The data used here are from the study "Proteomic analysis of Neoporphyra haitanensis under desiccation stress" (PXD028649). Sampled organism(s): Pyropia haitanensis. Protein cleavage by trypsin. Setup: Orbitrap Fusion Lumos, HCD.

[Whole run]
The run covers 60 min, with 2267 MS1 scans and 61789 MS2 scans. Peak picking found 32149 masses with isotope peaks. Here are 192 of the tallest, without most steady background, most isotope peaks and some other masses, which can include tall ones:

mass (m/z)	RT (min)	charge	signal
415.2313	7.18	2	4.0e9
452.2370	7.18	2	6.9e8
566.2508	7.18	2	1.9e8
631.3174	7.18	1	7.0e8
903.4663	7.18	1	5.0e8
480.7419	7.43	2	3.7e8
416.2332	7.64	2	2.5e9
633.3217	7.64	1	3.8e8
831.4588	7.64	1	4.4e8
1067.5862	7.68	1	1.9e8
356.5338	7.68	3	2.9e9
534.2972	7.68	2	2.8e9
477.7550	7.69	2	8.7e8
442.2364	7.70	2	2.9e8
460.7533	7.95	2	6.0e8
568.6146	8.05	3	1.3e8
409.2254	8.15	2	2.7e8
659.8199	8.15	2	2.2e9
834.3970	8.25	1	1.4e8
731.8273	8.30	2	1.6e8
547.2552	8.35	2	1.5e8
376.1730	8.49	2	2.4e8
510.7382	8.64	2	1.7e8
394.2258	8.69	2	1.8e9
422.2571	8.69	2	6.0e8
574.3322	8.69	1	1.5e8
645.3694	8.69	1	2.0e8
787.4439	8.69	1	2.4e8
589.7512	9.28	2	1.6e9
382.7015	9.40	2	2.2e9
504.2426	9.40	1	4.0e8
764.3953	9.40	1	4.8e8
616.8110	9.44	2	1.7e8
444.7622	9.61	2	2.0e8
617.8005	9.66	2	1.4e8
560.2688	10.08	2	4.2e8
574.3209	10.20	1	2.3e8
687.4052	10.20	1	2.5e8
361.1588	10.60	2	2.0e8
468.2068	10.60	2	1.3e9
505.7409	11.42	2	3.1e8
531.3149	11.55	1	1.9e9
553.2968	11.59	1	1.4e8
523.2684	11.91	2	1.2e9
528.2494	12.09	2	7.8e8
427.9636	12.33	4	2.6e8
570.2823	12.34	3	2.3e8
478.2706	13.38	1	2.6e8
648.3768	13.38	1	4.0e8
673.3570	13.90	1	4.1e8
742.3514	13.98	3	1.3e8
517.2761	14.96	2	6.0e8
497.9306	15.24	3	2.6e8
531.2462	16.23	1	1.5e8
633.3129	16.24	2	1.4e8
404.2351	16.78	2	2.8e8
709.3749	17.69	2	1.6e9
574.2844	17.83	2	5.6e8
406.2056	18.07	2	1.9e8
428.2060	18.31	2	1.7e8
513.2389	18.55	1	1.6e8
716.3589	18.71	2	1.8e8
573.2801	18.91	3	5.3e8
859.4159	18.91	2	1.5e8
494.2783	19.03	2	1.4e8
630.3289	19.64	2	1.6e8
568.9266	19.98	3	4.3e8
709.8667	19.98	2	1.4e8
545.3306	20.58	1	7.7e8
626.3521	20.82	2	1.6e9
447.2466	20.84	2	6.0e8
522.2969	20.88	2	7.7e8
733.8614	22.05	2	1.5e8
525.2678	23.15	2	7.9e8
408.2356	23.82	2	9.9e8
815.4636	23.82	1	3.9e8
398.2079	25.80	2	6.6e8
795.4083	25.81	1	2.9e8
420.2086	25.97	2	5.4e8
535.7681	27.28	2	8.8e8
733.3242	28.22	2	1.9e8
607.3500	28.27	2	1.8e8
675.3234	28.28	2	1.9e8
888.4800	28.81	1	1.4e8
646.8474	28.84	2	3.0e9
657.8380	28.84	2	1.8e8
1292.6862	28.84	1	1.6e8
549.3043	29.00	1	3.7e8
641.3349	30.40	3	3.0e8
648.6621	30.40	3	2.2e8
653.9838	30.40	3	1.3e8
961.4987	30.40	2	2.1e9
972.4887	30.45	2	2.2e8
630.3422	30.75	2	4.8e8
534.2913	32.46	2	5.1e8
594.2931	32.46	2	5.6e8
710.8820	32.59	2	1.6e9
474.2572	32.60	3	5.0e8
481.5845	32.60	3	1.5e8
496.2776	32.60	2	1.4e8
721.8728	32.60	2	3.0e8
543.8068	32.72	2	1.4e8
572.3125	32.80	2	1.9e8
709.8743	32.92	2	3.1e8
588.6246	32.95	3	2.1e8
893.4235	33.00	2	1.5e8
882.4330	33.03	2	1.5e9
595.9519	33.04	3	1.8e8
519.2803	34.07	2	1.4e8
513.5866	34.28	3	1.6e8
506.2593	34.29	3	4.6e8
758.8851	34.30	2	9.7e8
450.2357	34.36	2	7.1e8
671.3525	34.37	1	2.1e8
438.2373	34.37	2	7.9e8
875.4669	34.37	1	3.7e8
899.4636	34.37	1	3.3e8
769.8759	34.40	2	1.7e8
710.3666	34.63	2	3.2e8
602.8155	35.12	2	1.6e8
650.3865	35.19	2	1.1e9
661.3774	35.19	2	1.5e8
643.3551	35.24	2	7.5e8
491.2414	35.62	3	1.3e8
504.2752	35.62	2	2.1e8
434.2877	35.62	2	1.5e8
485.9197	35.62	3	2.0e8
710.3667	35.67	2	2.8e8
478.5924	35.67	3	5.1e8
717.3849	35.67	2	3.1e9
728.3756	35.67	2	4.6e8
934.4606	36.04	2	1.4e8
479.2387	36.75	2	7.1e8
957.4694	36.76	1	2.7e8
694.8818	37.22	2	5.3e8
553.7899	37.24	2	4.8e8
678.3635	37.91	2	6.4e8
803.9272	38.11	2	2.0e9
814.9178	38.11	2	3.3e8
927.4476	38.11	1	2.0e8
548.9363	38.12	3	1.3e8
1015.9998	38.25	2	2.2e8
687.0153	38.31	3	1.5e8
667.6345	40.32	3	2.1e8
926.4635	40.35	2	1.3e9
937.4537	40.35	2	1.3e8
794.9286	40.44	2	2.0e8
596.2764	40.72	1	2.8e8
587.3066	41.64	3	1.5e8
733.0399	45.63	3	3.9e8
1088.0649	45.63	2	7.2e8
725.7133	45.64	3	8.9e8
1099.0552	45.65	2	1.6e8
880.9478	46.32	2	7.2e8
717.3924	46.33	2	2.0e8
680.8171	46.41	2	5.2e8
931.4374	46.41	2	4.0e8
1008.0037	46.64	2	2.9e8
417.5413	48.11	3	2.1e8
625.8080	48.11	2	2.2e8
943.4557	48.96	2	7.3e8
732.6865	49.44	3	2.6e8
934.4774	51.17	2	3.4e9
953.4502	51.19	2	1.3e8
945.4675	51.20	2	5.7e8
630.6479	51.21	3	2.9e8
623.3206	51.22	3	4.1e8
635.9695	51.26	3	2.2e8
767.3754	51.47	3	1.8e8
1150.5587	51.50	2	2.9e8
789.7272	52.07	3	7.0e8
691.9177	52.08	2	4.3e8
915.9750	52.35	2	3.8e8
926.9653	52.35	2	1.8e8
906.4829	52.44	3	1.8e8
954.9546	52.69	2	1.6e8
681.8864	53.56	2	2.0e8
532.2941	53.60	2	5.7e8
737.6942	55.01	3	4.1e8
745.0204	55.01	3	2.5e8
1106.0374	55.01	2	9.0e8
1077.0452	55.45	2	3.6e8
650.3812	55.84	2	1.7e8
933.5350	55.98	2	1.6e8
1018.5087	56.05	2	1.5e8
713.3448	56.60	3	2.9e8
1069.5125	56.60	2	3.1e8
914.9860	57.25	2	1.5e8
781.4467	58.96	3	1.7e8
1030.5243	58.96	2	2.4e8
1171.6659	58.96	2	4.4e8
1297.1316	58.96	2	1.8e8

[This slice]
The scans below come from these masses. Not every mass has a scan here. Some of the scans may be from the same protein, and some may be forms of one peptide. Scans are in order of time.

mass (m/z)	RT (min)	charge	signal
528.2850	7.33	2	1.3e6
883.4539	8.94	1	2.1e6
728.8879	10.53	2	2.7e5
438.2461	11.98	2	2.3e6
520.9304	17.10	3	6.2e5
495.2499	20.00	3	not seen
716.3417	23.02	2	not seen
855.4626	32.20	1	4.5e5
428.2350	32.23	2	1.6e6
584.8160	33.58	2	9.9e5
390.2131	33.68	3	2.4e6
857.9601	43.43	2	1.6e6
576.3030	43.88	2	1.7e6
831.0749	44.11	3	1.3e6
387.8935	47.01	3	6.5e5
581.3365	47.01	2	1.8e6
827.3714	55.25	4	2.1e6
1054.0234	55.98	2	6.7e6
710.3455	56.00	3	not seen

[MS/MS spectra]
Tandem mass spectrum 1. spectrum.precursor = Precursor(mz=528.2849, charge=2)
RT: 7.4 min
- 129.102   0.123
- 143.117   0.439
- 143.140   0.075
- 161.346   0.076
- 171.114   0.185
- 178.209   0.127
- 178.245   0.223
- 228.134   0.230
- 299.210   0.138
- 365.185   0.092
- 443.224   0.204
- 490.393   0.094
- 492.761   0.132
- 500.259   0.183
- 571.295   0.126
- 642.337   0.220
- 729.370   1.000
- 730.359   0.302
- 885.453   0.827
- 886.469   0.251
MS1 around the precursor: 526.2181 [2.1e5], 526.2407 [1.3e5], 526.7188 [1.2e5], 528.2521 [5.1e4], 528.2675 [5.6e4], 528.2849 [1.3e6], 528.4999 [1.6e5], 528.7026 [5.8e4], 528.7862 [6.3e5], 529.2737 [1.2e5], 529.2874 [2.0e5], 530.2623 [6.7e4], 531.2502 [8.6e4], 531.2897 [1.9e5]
Peak identities: 143.117 a2, 171.114 b2, 228.134 b3, 365.185 y7(2+), 443.224 y9(2+), 492.761 y10(2+), 500.259 y4, 571.295 y5, 642.337 y6, 729.370 y7, 885.453 y9
Ranked matches:
* AVGVSAAHTSR, 0.99
From: Uncharacterized protein (I4F81_012735, A0ACC3CK42, Pyropia yezoensis)

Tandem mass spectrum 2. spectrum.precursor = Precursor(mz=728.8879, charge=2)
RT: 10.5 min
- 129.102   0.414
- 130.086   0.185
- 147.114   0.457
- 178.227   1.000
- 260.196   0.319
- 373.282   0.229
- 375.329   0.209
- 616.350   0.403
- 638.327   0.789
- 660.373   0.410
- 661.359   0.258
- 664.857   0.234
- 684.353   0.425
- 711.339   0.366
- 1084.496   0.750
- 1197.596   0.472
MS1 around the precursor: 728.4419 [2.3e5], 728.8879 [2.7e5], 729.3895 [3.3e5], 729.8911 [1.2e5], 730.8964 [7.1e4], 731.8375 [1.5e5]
Peak identities: 129.102 y1-H2O, 130.086 y1-NH3, 147.114 y1, 260.196 y2, 373.282 y3, 1084.496 b10
Ranked matches:
* KPQQEGETGEIIK, 0.90
From: Large ribosomal subunit protein uL24c (rpl24, M9PS09, Pyropia haitanensis)

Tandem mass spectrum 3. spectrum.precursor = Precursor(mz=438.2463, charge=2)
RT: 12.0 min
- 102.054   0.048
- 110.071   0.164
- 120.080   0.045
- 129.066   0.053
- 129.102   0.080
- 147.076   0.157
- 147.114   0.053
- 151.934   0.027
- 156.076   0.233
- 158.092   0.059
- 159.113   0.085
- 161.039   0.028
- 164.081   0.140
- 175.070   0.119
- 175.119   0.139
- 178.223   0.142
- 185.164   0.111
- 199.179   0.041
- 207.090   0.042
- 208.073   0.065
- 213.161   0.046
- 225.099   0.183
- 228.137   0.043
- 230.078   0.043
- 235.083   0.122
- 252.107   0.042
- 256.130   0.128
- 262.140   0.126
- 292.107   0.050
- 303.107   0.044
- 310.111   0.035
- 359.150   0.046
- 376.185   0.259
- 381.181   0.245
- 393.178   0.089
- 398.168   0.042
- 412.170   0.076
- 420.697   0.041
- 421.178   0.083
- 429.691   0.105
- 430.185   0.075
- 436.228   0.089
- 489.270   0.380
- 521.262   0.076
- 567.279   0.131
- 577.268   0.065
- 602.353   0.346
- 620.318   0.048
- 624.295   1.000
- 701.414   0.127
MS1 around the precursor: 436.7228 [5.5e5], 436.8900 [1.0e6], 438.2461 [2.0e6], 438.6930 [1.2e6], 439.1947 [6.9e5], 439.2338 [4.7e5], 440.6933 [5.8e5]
Peak identities: 129.102 y1-H2O, 147.076 a2, 147.114 y1, 175.070 b2, 256.130 b3-H2O, 262.140 y2, 359.150 y3-NH3, 376.185 y3, 489.270 y4, 602.353 y5, 701.414 y6
Ranked matches:
* SSVIINDK, 0.95
From: Large ribosomal subunit protein uL24c (rpl24, M9PS09, Pyropia haitanensis)

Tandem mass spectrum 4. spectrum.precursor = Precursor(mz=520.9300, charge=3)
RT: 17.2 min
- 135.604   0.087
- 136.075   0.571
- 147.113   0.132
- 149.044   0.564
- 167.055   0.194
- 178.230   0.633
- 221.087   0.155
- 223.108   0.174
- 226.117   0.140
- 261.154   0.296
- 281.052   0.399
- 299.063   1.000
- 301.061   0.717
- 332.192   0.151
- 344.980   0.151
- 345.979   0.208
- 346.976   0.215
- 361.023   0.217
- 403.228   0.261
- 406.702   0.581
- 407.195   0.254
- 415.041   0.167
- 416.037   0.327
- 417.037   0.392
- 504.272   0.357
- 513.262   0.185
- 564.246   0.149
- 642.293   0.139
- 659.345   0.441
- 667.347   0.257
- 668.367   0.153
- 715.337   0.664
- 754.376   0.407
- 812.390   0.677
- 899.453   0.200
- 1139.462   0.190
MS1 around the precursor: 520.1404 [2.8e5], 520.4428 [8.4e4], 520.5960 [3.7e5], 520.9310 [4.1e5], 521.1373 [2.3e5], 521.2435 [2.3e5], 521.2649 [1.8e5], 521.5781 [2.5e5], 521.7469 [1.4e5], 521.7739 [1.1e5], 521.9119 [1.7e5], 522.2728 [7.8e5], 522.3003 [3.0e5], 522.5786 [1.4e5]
Peak identities: 136.075 imm(Y), 147.113 y1, 261.154 y2, 332.192 y3, 403.228 y4, 407.195 int(YTAA), 504.272 y5, 659.345 b7, 667.347 y6, 754.376 y7
Ranked matches:
* KSGTVEGFSYTAANK as its M+1 isotope, 0.99
From: Uncharacterized protein (I4F81_006421, A0ACC3C139, Pyropia yezoensis)

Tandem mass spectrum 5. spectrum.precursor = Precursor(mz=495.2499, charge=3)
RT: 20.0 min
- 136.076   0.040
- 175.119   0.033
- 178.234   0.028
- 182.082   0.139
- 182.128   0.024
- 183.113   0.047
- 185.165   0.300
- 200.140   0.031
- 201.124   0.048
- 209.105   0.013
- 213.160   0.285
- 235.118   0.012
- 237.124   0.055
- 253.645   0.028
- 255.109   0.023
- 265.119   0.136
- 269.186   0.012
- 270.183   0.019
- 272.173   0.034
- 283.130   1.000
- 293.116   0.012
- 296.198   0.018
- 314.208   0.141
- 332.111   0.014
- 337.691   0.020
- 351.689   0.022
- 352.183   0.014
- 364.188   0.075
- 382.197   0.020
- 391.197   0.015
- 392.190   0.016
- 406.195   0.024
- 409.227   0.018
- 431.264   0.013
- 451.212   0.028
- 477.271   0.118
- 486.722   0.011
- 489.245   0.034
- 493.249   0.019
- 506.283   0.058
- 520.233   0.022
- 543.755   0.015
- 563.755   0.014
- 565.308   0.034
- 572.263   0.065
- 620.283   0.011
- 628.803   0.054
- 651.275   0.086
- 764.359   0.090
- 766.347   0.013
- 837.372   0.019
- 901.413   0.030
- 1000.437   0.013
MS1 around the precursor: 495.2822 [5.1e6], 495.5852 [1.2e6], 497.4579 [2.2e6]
Peak identities: 175.119 y1, 200.140 a2, 351.689 b7-H2O(2+), 352.183 b7-NH3(2+), 391.197 y3, 451.212 y7(2+), 489.245 parent-H2O(3+), 520.233 y4, 543.755 y9(2+), 563.755 y10-NH3(2+), 565.308 b6-H2O, 572.263 y10(2+), 620.283 y11-NH3(2+), 628.803 y11(2+), 651.275 y5, 764.359 y6, 901.413 y7
Ranked matches:
* QVLGNAHLMESER, 0.99
From: Uncharacterized protein (I4F81_012735, A0ACC3CK42, Pyropia yezoensis)

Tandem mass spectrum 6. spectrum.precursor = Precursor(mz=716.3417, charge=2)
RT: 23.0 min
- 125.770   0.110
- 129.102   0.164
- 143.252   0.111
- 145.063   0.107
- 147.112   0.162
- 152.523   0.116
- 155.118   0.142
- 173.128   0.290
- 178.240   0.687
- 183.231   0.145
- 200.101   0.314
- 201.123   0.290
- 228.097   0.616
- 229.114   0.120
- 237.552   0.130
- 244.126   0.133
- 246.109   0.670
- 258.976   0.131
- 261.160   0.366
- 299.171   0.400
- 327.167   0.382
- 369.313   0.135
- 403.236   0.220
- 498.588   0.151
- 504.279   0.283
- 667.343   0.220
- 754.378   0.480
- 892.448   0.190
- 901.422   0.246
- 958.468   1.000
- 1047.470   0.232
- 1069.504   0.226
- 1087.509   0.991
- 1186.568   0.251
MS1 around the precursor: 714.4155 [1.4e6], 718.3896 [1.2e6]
Peak identities: 129.102 y1-H2O, 145.063 b2, 147.112 y1, 173.128 int(TV-CO), 201.123 int(TV), 228.097 b3-H2O, 244.126 y2-NH3, 246.109 b3, 261.160 y2, 327.167 b4-H2O, 403.236 y4, 504.279 y5, 667.343 y6, 754.378 y7, 958.468 y9, 1069.504 y10-H2O, 1087.509 y10, 1186.568 y11
Ranked matches:
* SGTVEGFSYTAANK, 0.99
From: Uncharacterized protein (I4F81_006421, A0ACC3C139, Pyropia yezoensis)

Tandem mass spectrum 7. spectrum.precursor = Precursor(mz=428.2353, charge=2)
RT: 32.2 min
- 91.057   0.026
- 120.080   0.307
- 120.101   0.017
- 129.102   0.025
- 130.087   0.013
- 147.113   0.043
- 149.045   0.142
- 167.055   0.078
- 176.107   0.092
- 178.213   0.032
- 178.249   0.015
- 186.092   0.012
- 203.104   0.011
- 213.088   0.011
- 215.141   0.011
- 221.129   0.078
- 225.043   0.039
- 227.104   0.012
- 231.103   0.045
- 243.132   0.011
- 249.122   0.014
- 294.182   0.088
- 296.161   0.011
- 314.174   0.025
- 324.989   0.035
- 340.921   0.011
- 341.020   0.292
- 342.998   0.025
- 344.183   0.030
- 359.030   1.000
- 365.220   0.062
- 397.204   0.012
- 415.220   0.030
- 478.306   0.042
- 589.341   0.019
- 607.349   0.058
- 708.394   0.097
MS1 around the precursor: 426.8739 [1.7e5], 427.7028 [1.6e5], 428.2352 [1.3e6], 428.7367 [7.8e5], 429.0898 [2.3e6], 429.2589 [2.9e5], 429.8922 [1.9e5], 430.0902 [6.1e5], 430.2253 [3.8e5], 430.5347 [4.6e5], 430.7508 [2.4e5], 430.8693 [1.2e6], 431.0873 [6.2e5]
Peak identities: 120.080 imm(F), 129.102 y1-H2O, 130.087 y1-NH3, 147.113 y1, 221.129 a2, 249.122 b2, 294.182 y2, 296.161 int(ELA-H2O), 314.174 int(ELA), 344.183 int(TEL), 365.220 y3, 415.220 int(TELA), 478.306 y4, 589.341 y5-H2O, 607.349 y5, 708.394 y6
Ranked matches:
* FTELAFK, 0.99
From: Uncharacterized protein (I4F81_012735, A0ACC3CK42, Pyropia yezoensis)

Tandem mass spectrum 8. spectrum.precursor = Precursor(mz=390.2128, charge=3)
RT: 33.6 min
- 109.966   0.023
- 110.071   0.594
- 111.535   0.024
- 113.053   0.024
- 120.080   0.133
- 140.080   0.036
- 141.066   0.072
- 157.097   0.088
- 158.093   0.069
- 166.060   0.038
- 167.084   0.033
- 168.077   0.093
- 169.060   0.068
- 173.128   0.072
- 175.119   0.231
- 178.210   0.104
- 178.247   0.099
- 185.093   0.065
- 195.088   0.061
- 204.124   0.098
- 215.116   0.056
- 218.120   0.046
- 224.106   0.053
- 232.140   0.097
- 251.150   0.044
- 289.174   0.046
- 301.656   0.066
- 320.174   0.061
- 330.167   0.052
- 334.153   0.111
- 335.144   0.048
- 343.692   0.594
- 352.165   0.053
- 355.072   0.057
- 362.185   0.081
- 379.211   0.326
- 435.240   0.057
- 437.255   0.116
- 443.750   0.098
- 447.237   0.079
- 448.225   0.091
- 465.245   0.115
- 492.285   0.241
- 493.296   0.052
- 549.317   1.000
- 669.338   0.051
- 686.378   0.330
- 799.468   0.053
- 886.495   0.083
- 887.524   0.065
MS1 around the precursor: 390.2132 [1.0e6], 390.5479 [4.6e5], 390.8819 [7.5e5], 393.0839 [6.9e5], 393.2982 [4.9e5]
Peak identities: 110.071 imm(H), 120.080 imm(F), 157.097 int(PS-CO), 158.093 a2, 167.084 int(PS-H2O), 168.077 b2-H2O, 169.060 b2-NH3, 175.119 y1, 185.093 int(PS), 195.088 int(HG), 215.116 y2-NH3, 232.140 y2, 251.150 int(LH), 301.656 b6-H2O(2+), 330.167 b7-H2O(2+), 343.692 y6(2+), 352.165 b4-H2O, 362.185 y3-NH3, 379.211 y3, 435.240 y8-NH3(2+), 443.750 y8(2+), 465.245 b5-H2O, 549.317 y5, 686.378 y6, 799.468 y7, 886.495 y8
Ranked matches:
* QGPSLHGLFGR, 0.99
From: Uncharacterized protein (I4F81_006421, A0ACC3C139, Pyropia yezoensis)

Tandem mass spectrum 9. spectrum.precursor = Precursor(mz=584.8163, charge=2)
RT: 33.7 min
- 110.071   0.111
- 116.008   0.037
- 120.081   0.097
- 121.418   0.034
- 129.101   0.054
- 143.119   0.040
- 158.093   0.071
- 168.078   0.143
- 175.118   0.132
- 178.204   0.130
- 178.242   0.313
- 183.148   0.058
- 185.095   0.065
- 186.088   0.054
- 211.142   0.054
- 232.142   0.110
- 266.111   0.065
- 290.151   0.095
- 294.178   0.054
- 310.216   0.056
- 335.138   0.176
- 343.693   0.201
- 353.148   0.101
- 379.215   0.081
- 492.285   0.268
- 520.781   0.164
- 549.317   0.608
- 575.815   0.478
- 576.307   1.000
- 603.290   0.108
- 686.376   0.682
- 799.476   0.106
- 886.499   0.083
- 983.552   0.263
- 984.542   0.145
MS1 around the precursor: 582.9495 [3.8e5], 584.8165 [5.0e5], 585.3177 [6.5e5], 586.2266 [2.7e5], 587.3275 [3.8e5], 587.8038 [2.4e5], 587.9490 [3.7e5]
The same neutral mass as scan 8, at another charge and at about the same time. The peaks in common include that scan's y1, y2, y3, y5, y6, y6(2+) and y8.
Peak identities: 110.071 imm(H), 120.081 imm(F), 158.093 a2, 168.078 b2-H2O, 175.118 y1, 186.088 b2, 232.142 y2, 266.111 b3-NH3, 343.693 y6(2+), 353.148 b4-NH3, 379.215 y3, 492.285 y4, 520.781 y10(2+), 549.317 y5, 575.815 parent-H2O(2+), 576.307 parent-NH3(2+), 603.290 b6-NH3, 686.376 y6, 886.499 y8, 983.552 y9
Ranked matches:
* QGPSLHGLFGR, 0.99
From: Uncharacterized protein (I4F81_006421, A0ACC3C139, Pyropia yezoensis)

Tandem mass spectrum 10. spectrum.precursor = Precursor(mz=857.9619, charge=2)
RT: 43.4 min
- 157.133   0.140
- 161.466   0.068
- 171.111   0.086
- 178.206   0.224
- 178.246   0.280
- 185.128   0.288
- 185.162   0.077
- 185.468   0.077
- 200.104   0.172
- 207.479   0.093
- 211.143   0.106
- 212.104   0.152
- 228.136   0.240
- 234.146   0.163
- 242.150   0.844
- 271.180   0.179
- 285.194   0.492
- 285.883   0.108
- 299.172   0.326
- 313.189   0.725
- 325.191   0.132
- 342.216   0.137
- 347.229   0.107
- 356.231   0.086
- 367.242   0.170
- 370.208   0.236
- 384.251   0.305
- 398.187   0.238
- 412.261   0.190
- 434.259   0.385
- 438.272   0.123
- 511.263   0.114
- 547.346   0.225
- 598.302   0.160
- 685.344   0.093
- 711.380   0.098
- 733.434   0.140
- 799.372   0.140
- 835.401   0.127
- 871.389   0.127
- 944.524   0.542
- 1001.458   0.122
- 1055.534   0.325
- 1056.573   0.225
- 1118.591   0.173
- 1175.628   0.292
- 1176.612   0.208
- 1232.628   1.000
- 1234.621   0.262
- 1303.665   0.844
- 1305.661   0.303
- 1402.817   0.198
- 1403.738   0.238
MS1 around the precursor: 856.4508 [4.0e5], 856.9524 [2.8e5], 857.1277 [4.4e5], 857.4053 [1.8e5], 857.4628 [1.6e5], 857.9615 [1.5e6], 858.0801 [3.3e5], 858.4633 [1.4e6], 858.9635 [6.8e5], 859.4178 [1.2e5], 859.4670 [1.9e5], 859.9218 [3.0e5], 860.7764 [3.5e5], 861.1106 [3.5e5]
Peak identities: 157.133 a2, 185.128 b2, 200.104 int(AGA), 212.104 int(PN), 228.136 int(GAV), 234.146 y2, 242.150 b3, 285.194 a4, 299.172 int(AGAV), 313.189 b4, 347.229 y3, 412.261 b5, 434.259 y4, 547.346 y5, 598.302 int(PNWLS), 711.380 int(PNWLSI), 733.434 y6, 944.524 y8, 1118.591 y10, 1175.628 y11, 1232.628 y12, 1303.665 y13
Ranked matches:
* LAGAVAGGSSPNWLSISK, 0.99
From: Uncharacterized protein (I4F81_012735, A0ACC3CK42, Pyropia yezoensis)

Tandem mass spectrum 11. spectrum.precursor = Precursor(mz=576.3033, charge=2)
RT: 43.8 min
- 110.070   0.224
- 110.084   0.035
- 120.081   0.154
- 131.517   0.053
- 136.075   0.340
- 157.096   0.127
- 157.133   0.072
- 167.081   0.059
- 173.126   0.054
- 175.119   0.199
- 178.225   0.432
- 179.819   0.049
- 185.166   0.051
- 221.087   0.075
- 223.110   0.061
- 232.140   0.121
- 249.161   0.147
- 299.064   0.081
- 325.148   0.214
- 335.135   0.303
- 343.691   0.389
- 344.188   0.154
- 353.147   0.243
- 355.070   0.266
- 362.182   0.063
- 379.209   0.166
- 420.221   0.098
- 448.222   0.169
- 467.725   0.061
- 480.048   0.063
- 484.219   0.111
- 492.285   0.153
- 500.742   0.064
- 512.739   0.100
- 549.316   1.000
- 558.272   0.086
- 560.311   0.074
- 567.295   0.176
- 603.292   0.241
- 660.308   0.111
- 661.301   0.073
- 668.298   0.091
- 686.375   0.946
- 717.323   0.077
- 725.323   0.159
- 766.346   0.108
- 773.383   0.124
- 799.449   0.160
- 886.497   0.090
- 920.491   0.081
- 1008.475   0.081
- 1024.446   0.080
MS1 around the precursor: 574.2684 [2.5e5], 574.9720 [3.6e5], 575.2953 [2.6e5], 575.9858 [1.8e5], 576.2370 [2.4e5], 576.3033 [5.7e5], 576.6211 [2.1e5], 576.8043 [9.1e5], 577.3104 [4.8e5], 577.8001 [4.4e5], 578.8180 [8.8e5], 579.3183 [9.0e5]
Relative to scan 8, the neutral mass is about 17.02 Da lighter. Shared peaks include that scan's y1, y2, y3, y5, y6, y6(2+) and y8.
Peak identities: 110.070 imm(H), 120.081 imm(F), 175.119 y1, 232.140 y2, 325.148 a4, 335.135 b4-H2O, 343.691 y6(2+), 353.147 b4, 362.182 y3-NH3, 379.209 y3, 448.222 b5-H2O, 492.285 y4, 549.316 y5, 567.295 parent-H2O(2+), 603.292 b6, 660.308 b7, 686.375 y6, 773.383 b8, 799.449 y7, 886.497 y8
Ranked matches:
* [Gln->pyro-Glu]-QGPSLHGLFGR, 0.99
From: Uncharacterized protein (I4F81_006421, A0ACC3C139, Pyropia yezoensis)

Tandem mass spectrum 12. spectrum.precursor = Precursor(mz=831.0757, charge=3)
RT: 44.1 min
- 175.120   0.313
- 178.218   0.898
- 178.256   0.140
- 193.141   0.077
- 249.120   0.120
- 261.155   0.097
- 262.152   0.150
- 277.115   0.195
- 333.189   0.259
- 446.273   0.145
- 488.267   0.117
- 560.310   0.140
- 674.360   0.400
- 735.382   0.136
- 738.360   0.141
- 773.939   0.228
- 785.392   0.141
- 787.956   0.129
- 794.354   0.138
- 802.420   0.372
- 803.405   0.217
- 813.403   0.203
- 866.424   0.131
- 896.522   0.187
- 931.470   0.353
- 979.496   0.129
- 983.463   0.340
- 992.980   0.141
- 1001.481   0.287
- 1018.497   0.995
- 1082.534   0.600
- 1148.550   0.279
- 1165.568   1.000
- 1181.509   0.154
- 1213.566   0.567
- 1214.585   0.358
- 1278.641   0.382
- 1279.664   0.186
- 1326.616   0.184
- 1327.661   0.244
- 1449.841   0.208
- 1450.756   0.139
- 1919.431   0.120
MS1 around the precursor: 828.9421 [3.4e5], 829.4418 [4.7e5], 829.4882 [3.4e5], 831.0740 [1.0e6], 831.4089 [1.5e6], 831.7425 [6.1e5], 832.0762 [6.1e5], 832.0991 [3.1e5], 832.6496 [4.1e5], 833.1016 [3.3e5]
Peak identities: 175.120 y1, 249.120 a2, 262.152 y2, 277.115 b2, 333.189 y3, 446.273 y4, 560.310 y5, 674.360 y6, 785.392 y7-NH3, 802.420 y7, 931.470 y8, 983.463 b9, 1001.481 y9-NH3, 1018.497 y9, 1082.534 b10, 1148.550 y10-NH3, 1165.568 y10, 1213.566 b11, 1278.641 y11
Ranked matches:
* FEAPIHSSNVMLFSEQNNIASR, 0.99
From: Large ribosomal subunit protein uL24c (rpl24, M9PS09, Pyropia haitanensis)

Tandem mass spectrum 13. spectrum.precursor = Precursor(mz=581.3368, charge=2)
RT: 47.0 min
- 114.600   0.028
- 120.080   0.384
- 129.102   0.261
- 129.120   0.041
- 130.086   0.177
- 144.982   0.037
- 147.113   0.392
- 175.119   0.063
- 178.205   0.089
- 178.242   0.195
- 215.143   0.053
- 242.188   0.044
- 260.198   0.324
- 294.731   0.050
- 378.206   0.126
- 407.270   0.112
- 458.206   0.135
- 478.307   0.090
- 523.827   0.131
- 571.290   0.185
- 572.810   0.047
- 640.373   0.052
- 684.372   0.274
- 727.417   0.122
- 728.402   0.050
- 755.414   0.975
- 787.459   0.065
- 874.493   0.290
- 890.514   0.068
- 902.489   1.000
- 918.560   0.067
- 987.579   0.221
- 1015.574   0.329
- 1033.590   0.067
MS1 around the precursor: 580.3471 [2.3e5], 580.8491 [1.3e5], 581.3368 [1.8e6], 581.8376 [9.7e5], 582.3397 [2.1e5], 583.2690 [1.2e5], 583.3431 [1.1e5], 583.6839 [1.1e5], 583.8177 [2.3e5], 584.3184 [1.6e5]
Peak identities: 120.080 imm(F), 130.086 y1-NH3, 147.113 y1, 242.188 y2-H2O, 260.198 y2, 378.206 b7(2+), 407.270 y3, 458.206 b4, 478.307 y4, 523.827 y9(2+), 571.290 b5, 684.372 b6, 727.417 a7, 755.414 b7, 874.493 a8, 902.489 b8, 987.579 a9, 1015.574 b9
Ranked matches:
* DRADLIAFLK, 0.99
From: Uncharacterized protein (I4F81_006421, A0ACC3C139, Pyropia yezoensis)

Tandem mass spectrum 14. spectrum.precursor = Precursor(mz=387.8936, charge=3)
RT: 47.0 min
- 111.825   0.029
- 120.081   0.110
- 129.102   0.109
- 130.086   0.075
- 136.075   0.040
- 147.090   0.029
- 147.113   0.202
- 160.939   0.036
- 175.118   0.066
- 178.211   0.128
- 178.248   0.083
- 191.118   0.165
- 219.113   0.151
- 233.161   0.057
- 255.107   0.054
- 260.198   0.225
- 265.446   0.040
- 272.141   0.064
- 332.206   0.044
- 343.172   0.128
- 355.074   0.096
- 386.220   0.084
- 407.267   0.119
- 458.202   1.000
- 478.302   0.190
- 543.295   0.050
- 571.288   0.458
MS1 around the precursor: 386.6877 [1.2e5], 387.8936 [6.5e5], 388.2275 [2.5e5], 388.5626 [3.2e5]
Same neutral mass as scan 13, in a different charge state and at about the same time. Recurring here: scan 13's b4, b5, y1, y2, y3 and y4.
Peak identities: 120.081 imm(F), 129.102 y1-H2O, 130.086 y1-NH3, 147.113 y1, 191.118 int(AF-CO), 219.113 int(AF), 255.107 b2-NH3, 260.198 y2, 272.141 b2, 343.172 b3, 407.267 y3, 458.202 b4, 478.302 y4, 543.295 a5, 571.288 b5
Ranked matches:
* DRADLIAFLK, 0.99
From: Uncharacterized protein (I4F81_006421, A0ACC3C139, Pyropia yezoensis)

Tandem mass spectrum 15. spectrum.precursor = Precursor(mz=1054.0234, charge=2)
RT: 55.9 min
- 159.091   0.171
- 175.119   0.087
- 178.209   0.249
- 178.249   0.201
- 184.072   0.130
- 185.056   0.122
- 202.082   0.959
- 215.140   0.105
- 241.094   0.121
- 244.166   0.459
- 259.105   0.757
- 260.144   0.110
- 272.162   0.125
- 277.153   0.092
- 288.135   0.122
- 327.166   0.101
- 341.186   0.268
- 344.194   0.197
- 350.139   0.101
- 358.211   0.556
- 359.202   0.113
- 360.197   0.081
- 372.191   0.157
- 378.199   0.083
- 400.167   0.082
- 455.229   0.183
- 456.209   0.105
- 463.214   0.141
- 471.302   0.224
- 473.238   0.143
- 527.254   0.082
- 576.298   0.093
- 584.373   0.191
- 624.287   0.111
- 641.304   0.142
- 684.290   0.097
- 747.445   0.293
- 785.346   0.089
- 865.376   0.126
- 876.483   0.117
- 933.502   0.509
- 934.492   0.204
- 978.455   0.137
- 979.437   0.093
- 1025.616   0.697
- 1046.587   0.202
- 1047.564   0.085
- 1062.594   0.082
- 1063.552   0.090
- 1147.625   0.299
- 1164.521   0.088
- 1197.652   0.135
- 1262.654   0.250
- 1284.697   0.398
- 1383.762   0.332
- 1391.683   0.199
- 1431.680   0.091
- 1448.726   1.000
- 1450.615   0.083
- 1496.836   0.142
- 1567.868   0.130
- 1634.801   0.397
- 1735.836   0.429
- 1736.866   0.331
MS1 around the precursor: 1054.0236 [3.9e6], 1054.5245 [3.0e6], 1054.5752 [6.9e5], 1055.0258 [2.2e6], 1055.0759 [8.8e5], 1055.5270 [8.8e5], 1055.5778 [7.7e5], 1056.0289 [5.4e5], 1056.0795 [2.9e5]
Peak identities: 159.091 imm(W), 184.072 b2-H2O, 185.056 b2-NH3, 202.082 b2, 215.140 int(IT), 241.094 b3-H2O, 244.166 y2, 259.105 b3, 272.162 int(GIT), 277.153 int(YL), 288.135 int(TW), 341.186 y3-NH3, 344.194 a4, 358.211 y3, 372.191 b4, 455.229 b5-H2O, 456.209 b5-NH3, 471.302 y4, 473.238 b5, 584.373 y5, 641.304 b6-H2O, 747.445 y6, 876.483 y7, 933.502 y8, 1046.587 y9, 1147.625 y10, 1262.654 y11, 1391.683 y12, 1431.680 y13-NH3, 1448.726 y13, 1634.801 y14, 1735.836 y15
Ranked matches:
* NSGITWGEDTLGEYLINPK, 0.99
From: Uncharacterized protein (I4F81_006421, A0ACC3C139, Pyropia yezoensis)

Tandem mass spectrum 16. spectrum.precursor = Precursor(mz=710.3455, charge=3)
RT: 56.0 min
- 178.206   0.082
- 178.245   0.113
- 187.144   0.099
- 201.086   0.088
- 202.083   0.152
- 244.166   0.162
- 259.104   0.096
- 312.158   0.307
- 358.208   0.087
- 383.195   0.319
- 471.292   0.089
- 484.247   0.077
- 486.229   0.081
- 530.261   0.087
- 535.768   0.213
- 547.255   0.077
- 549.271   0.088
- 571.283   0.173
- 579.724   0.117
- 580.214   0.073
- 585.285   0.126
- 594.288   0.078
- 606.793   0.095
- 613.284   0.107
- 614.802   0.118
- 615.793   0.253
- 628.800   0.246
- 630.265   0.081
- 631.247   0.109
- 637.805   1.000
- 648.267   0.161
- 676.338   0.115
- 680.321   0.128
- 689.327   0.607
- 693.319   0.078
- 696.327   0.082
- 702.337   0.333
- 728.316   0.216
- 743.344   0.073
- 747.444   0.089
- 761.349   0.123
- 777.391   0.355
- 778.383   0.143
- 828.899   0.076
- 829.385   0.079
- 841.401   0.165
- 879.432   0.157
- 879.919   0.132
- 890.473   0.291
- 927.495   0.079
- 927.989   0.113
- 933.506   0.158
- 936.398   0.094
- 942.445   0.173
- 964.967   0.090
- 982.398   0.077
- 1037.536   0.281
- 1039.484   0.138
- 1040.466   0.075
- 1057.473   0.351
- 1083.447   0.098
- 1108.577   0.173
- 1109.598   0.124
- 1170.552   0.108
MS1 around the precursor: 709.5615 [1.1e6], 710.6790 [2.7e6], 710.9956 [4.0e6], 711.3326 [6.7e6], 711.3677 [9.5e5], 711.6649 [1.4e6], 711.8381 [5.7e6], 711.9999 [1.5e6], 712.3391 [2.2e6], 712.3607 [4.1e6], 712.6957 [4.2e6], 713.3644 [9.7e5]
Peak identities: 202.083 b2, 244.166 y2, 259.104 b3, 358.208 y3, 471.292 y4, 747.444 y6, 828.899 y14(2+), 879.432 y15(2+), 933.506 y8, 982.398 b9, 1083.447 b10
Ranked matches:
* NSGITWGEDTLGEYLINPK and a sodium ion in place of a proton (+21.982 Da), position not fixed by the fragments, 0.40
From: Uncharacterized protein (I4F81_006421, A0ACC3C139, Pyropia yezoensis), if the peptide is right

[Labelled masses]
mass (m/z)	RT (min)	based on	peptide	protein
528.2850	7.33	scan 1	AVGVSAAHTSR	Uncharacterized protein (A0ACC3CK42)
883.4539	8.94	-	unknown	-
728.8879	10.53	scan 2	KPQQEGETGEIIK	rpl24
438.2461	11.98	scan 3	SSVIINDK	rpl24
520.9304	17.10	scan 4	KSGTVEGFSYTAANK as its M+1 isotope	Uncharacterized protein (A0ACC3C139)
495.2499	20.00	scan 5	QVLGNAHLMESER	Uncharacterized protein (A0ACC3CK42)
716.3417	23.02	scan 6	SGTVEGFSYTAANK	Uncharacterized protein (A0ACC3C139)
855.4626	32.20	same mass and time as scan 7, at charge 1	FTELAFK	Uncharacterized protein (A0ACC3CK42)
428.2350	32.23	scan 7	FTELAFK	Uncharacterized protein (A0ACC3CK42)
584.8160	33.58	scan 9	QGPSLHGLFGR	Uncharacterized protein (A0ACC3C139)
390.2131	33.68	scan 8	QGPSLHGLFGR	Uncharacterized protein (A0ACC3C139)
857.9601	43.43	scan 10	LAGAVAGGSSPNWLSISK	Uncharacterized protein (A0ACC3CK42)
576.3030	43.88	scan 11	[Gln->pyro-Glu]-QGPSLHGLFGR	Uncharacterized protein (A0ACC3C139)
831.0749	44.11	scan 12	FEAPIHSSNVMLFSEQNNIASR	rpl24
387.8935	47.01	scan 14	DRADLIAFLK	Uncharacterized protein (A0ACC3C139)
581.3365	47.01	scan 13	DRADLIAFLK	Uncharacterized protein (A0ACC3C139)
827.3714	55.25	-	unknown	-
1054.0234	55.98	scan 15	NSGITWGEDTLGEYLINPK	Uncharacterized protein (A0ACC3C139)
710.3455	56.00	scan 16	NSGITWGEDTLGEYLINPK plus a sodium ion in place of a proton (+21.982 Da), site not determined (only a guess)	Uncharacterized protein (A0ACC3C139), if the peptide is right

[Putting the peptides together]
- Scans 1, 5, 7 and 10: 4 peptides of Uncharacterized protein (I4F81_012735, A0ACC3CK42, Pyropia yezoensis). These scans cover residues 79-91, 113-123, 133-139 and 225-242 of its 318 residues.
- Scans 2, 3 and 12: 3 peptides of Large ribosomal subunit protein uL24c (rpl24, M9PS09, Pyropia haitanensis). These scans cover residues 59-101 of its 116 residues.
- Scans 4, 6, 8, 9, 11, 13, 14 and 15: 5 peptides of Uncharacterized protein (I4F81_006421, A0ACC3C139, Pyropia yezoensis). These scans cover residues 217-261 and 279-288 of its 292 residues. Scan 16 may belong here too.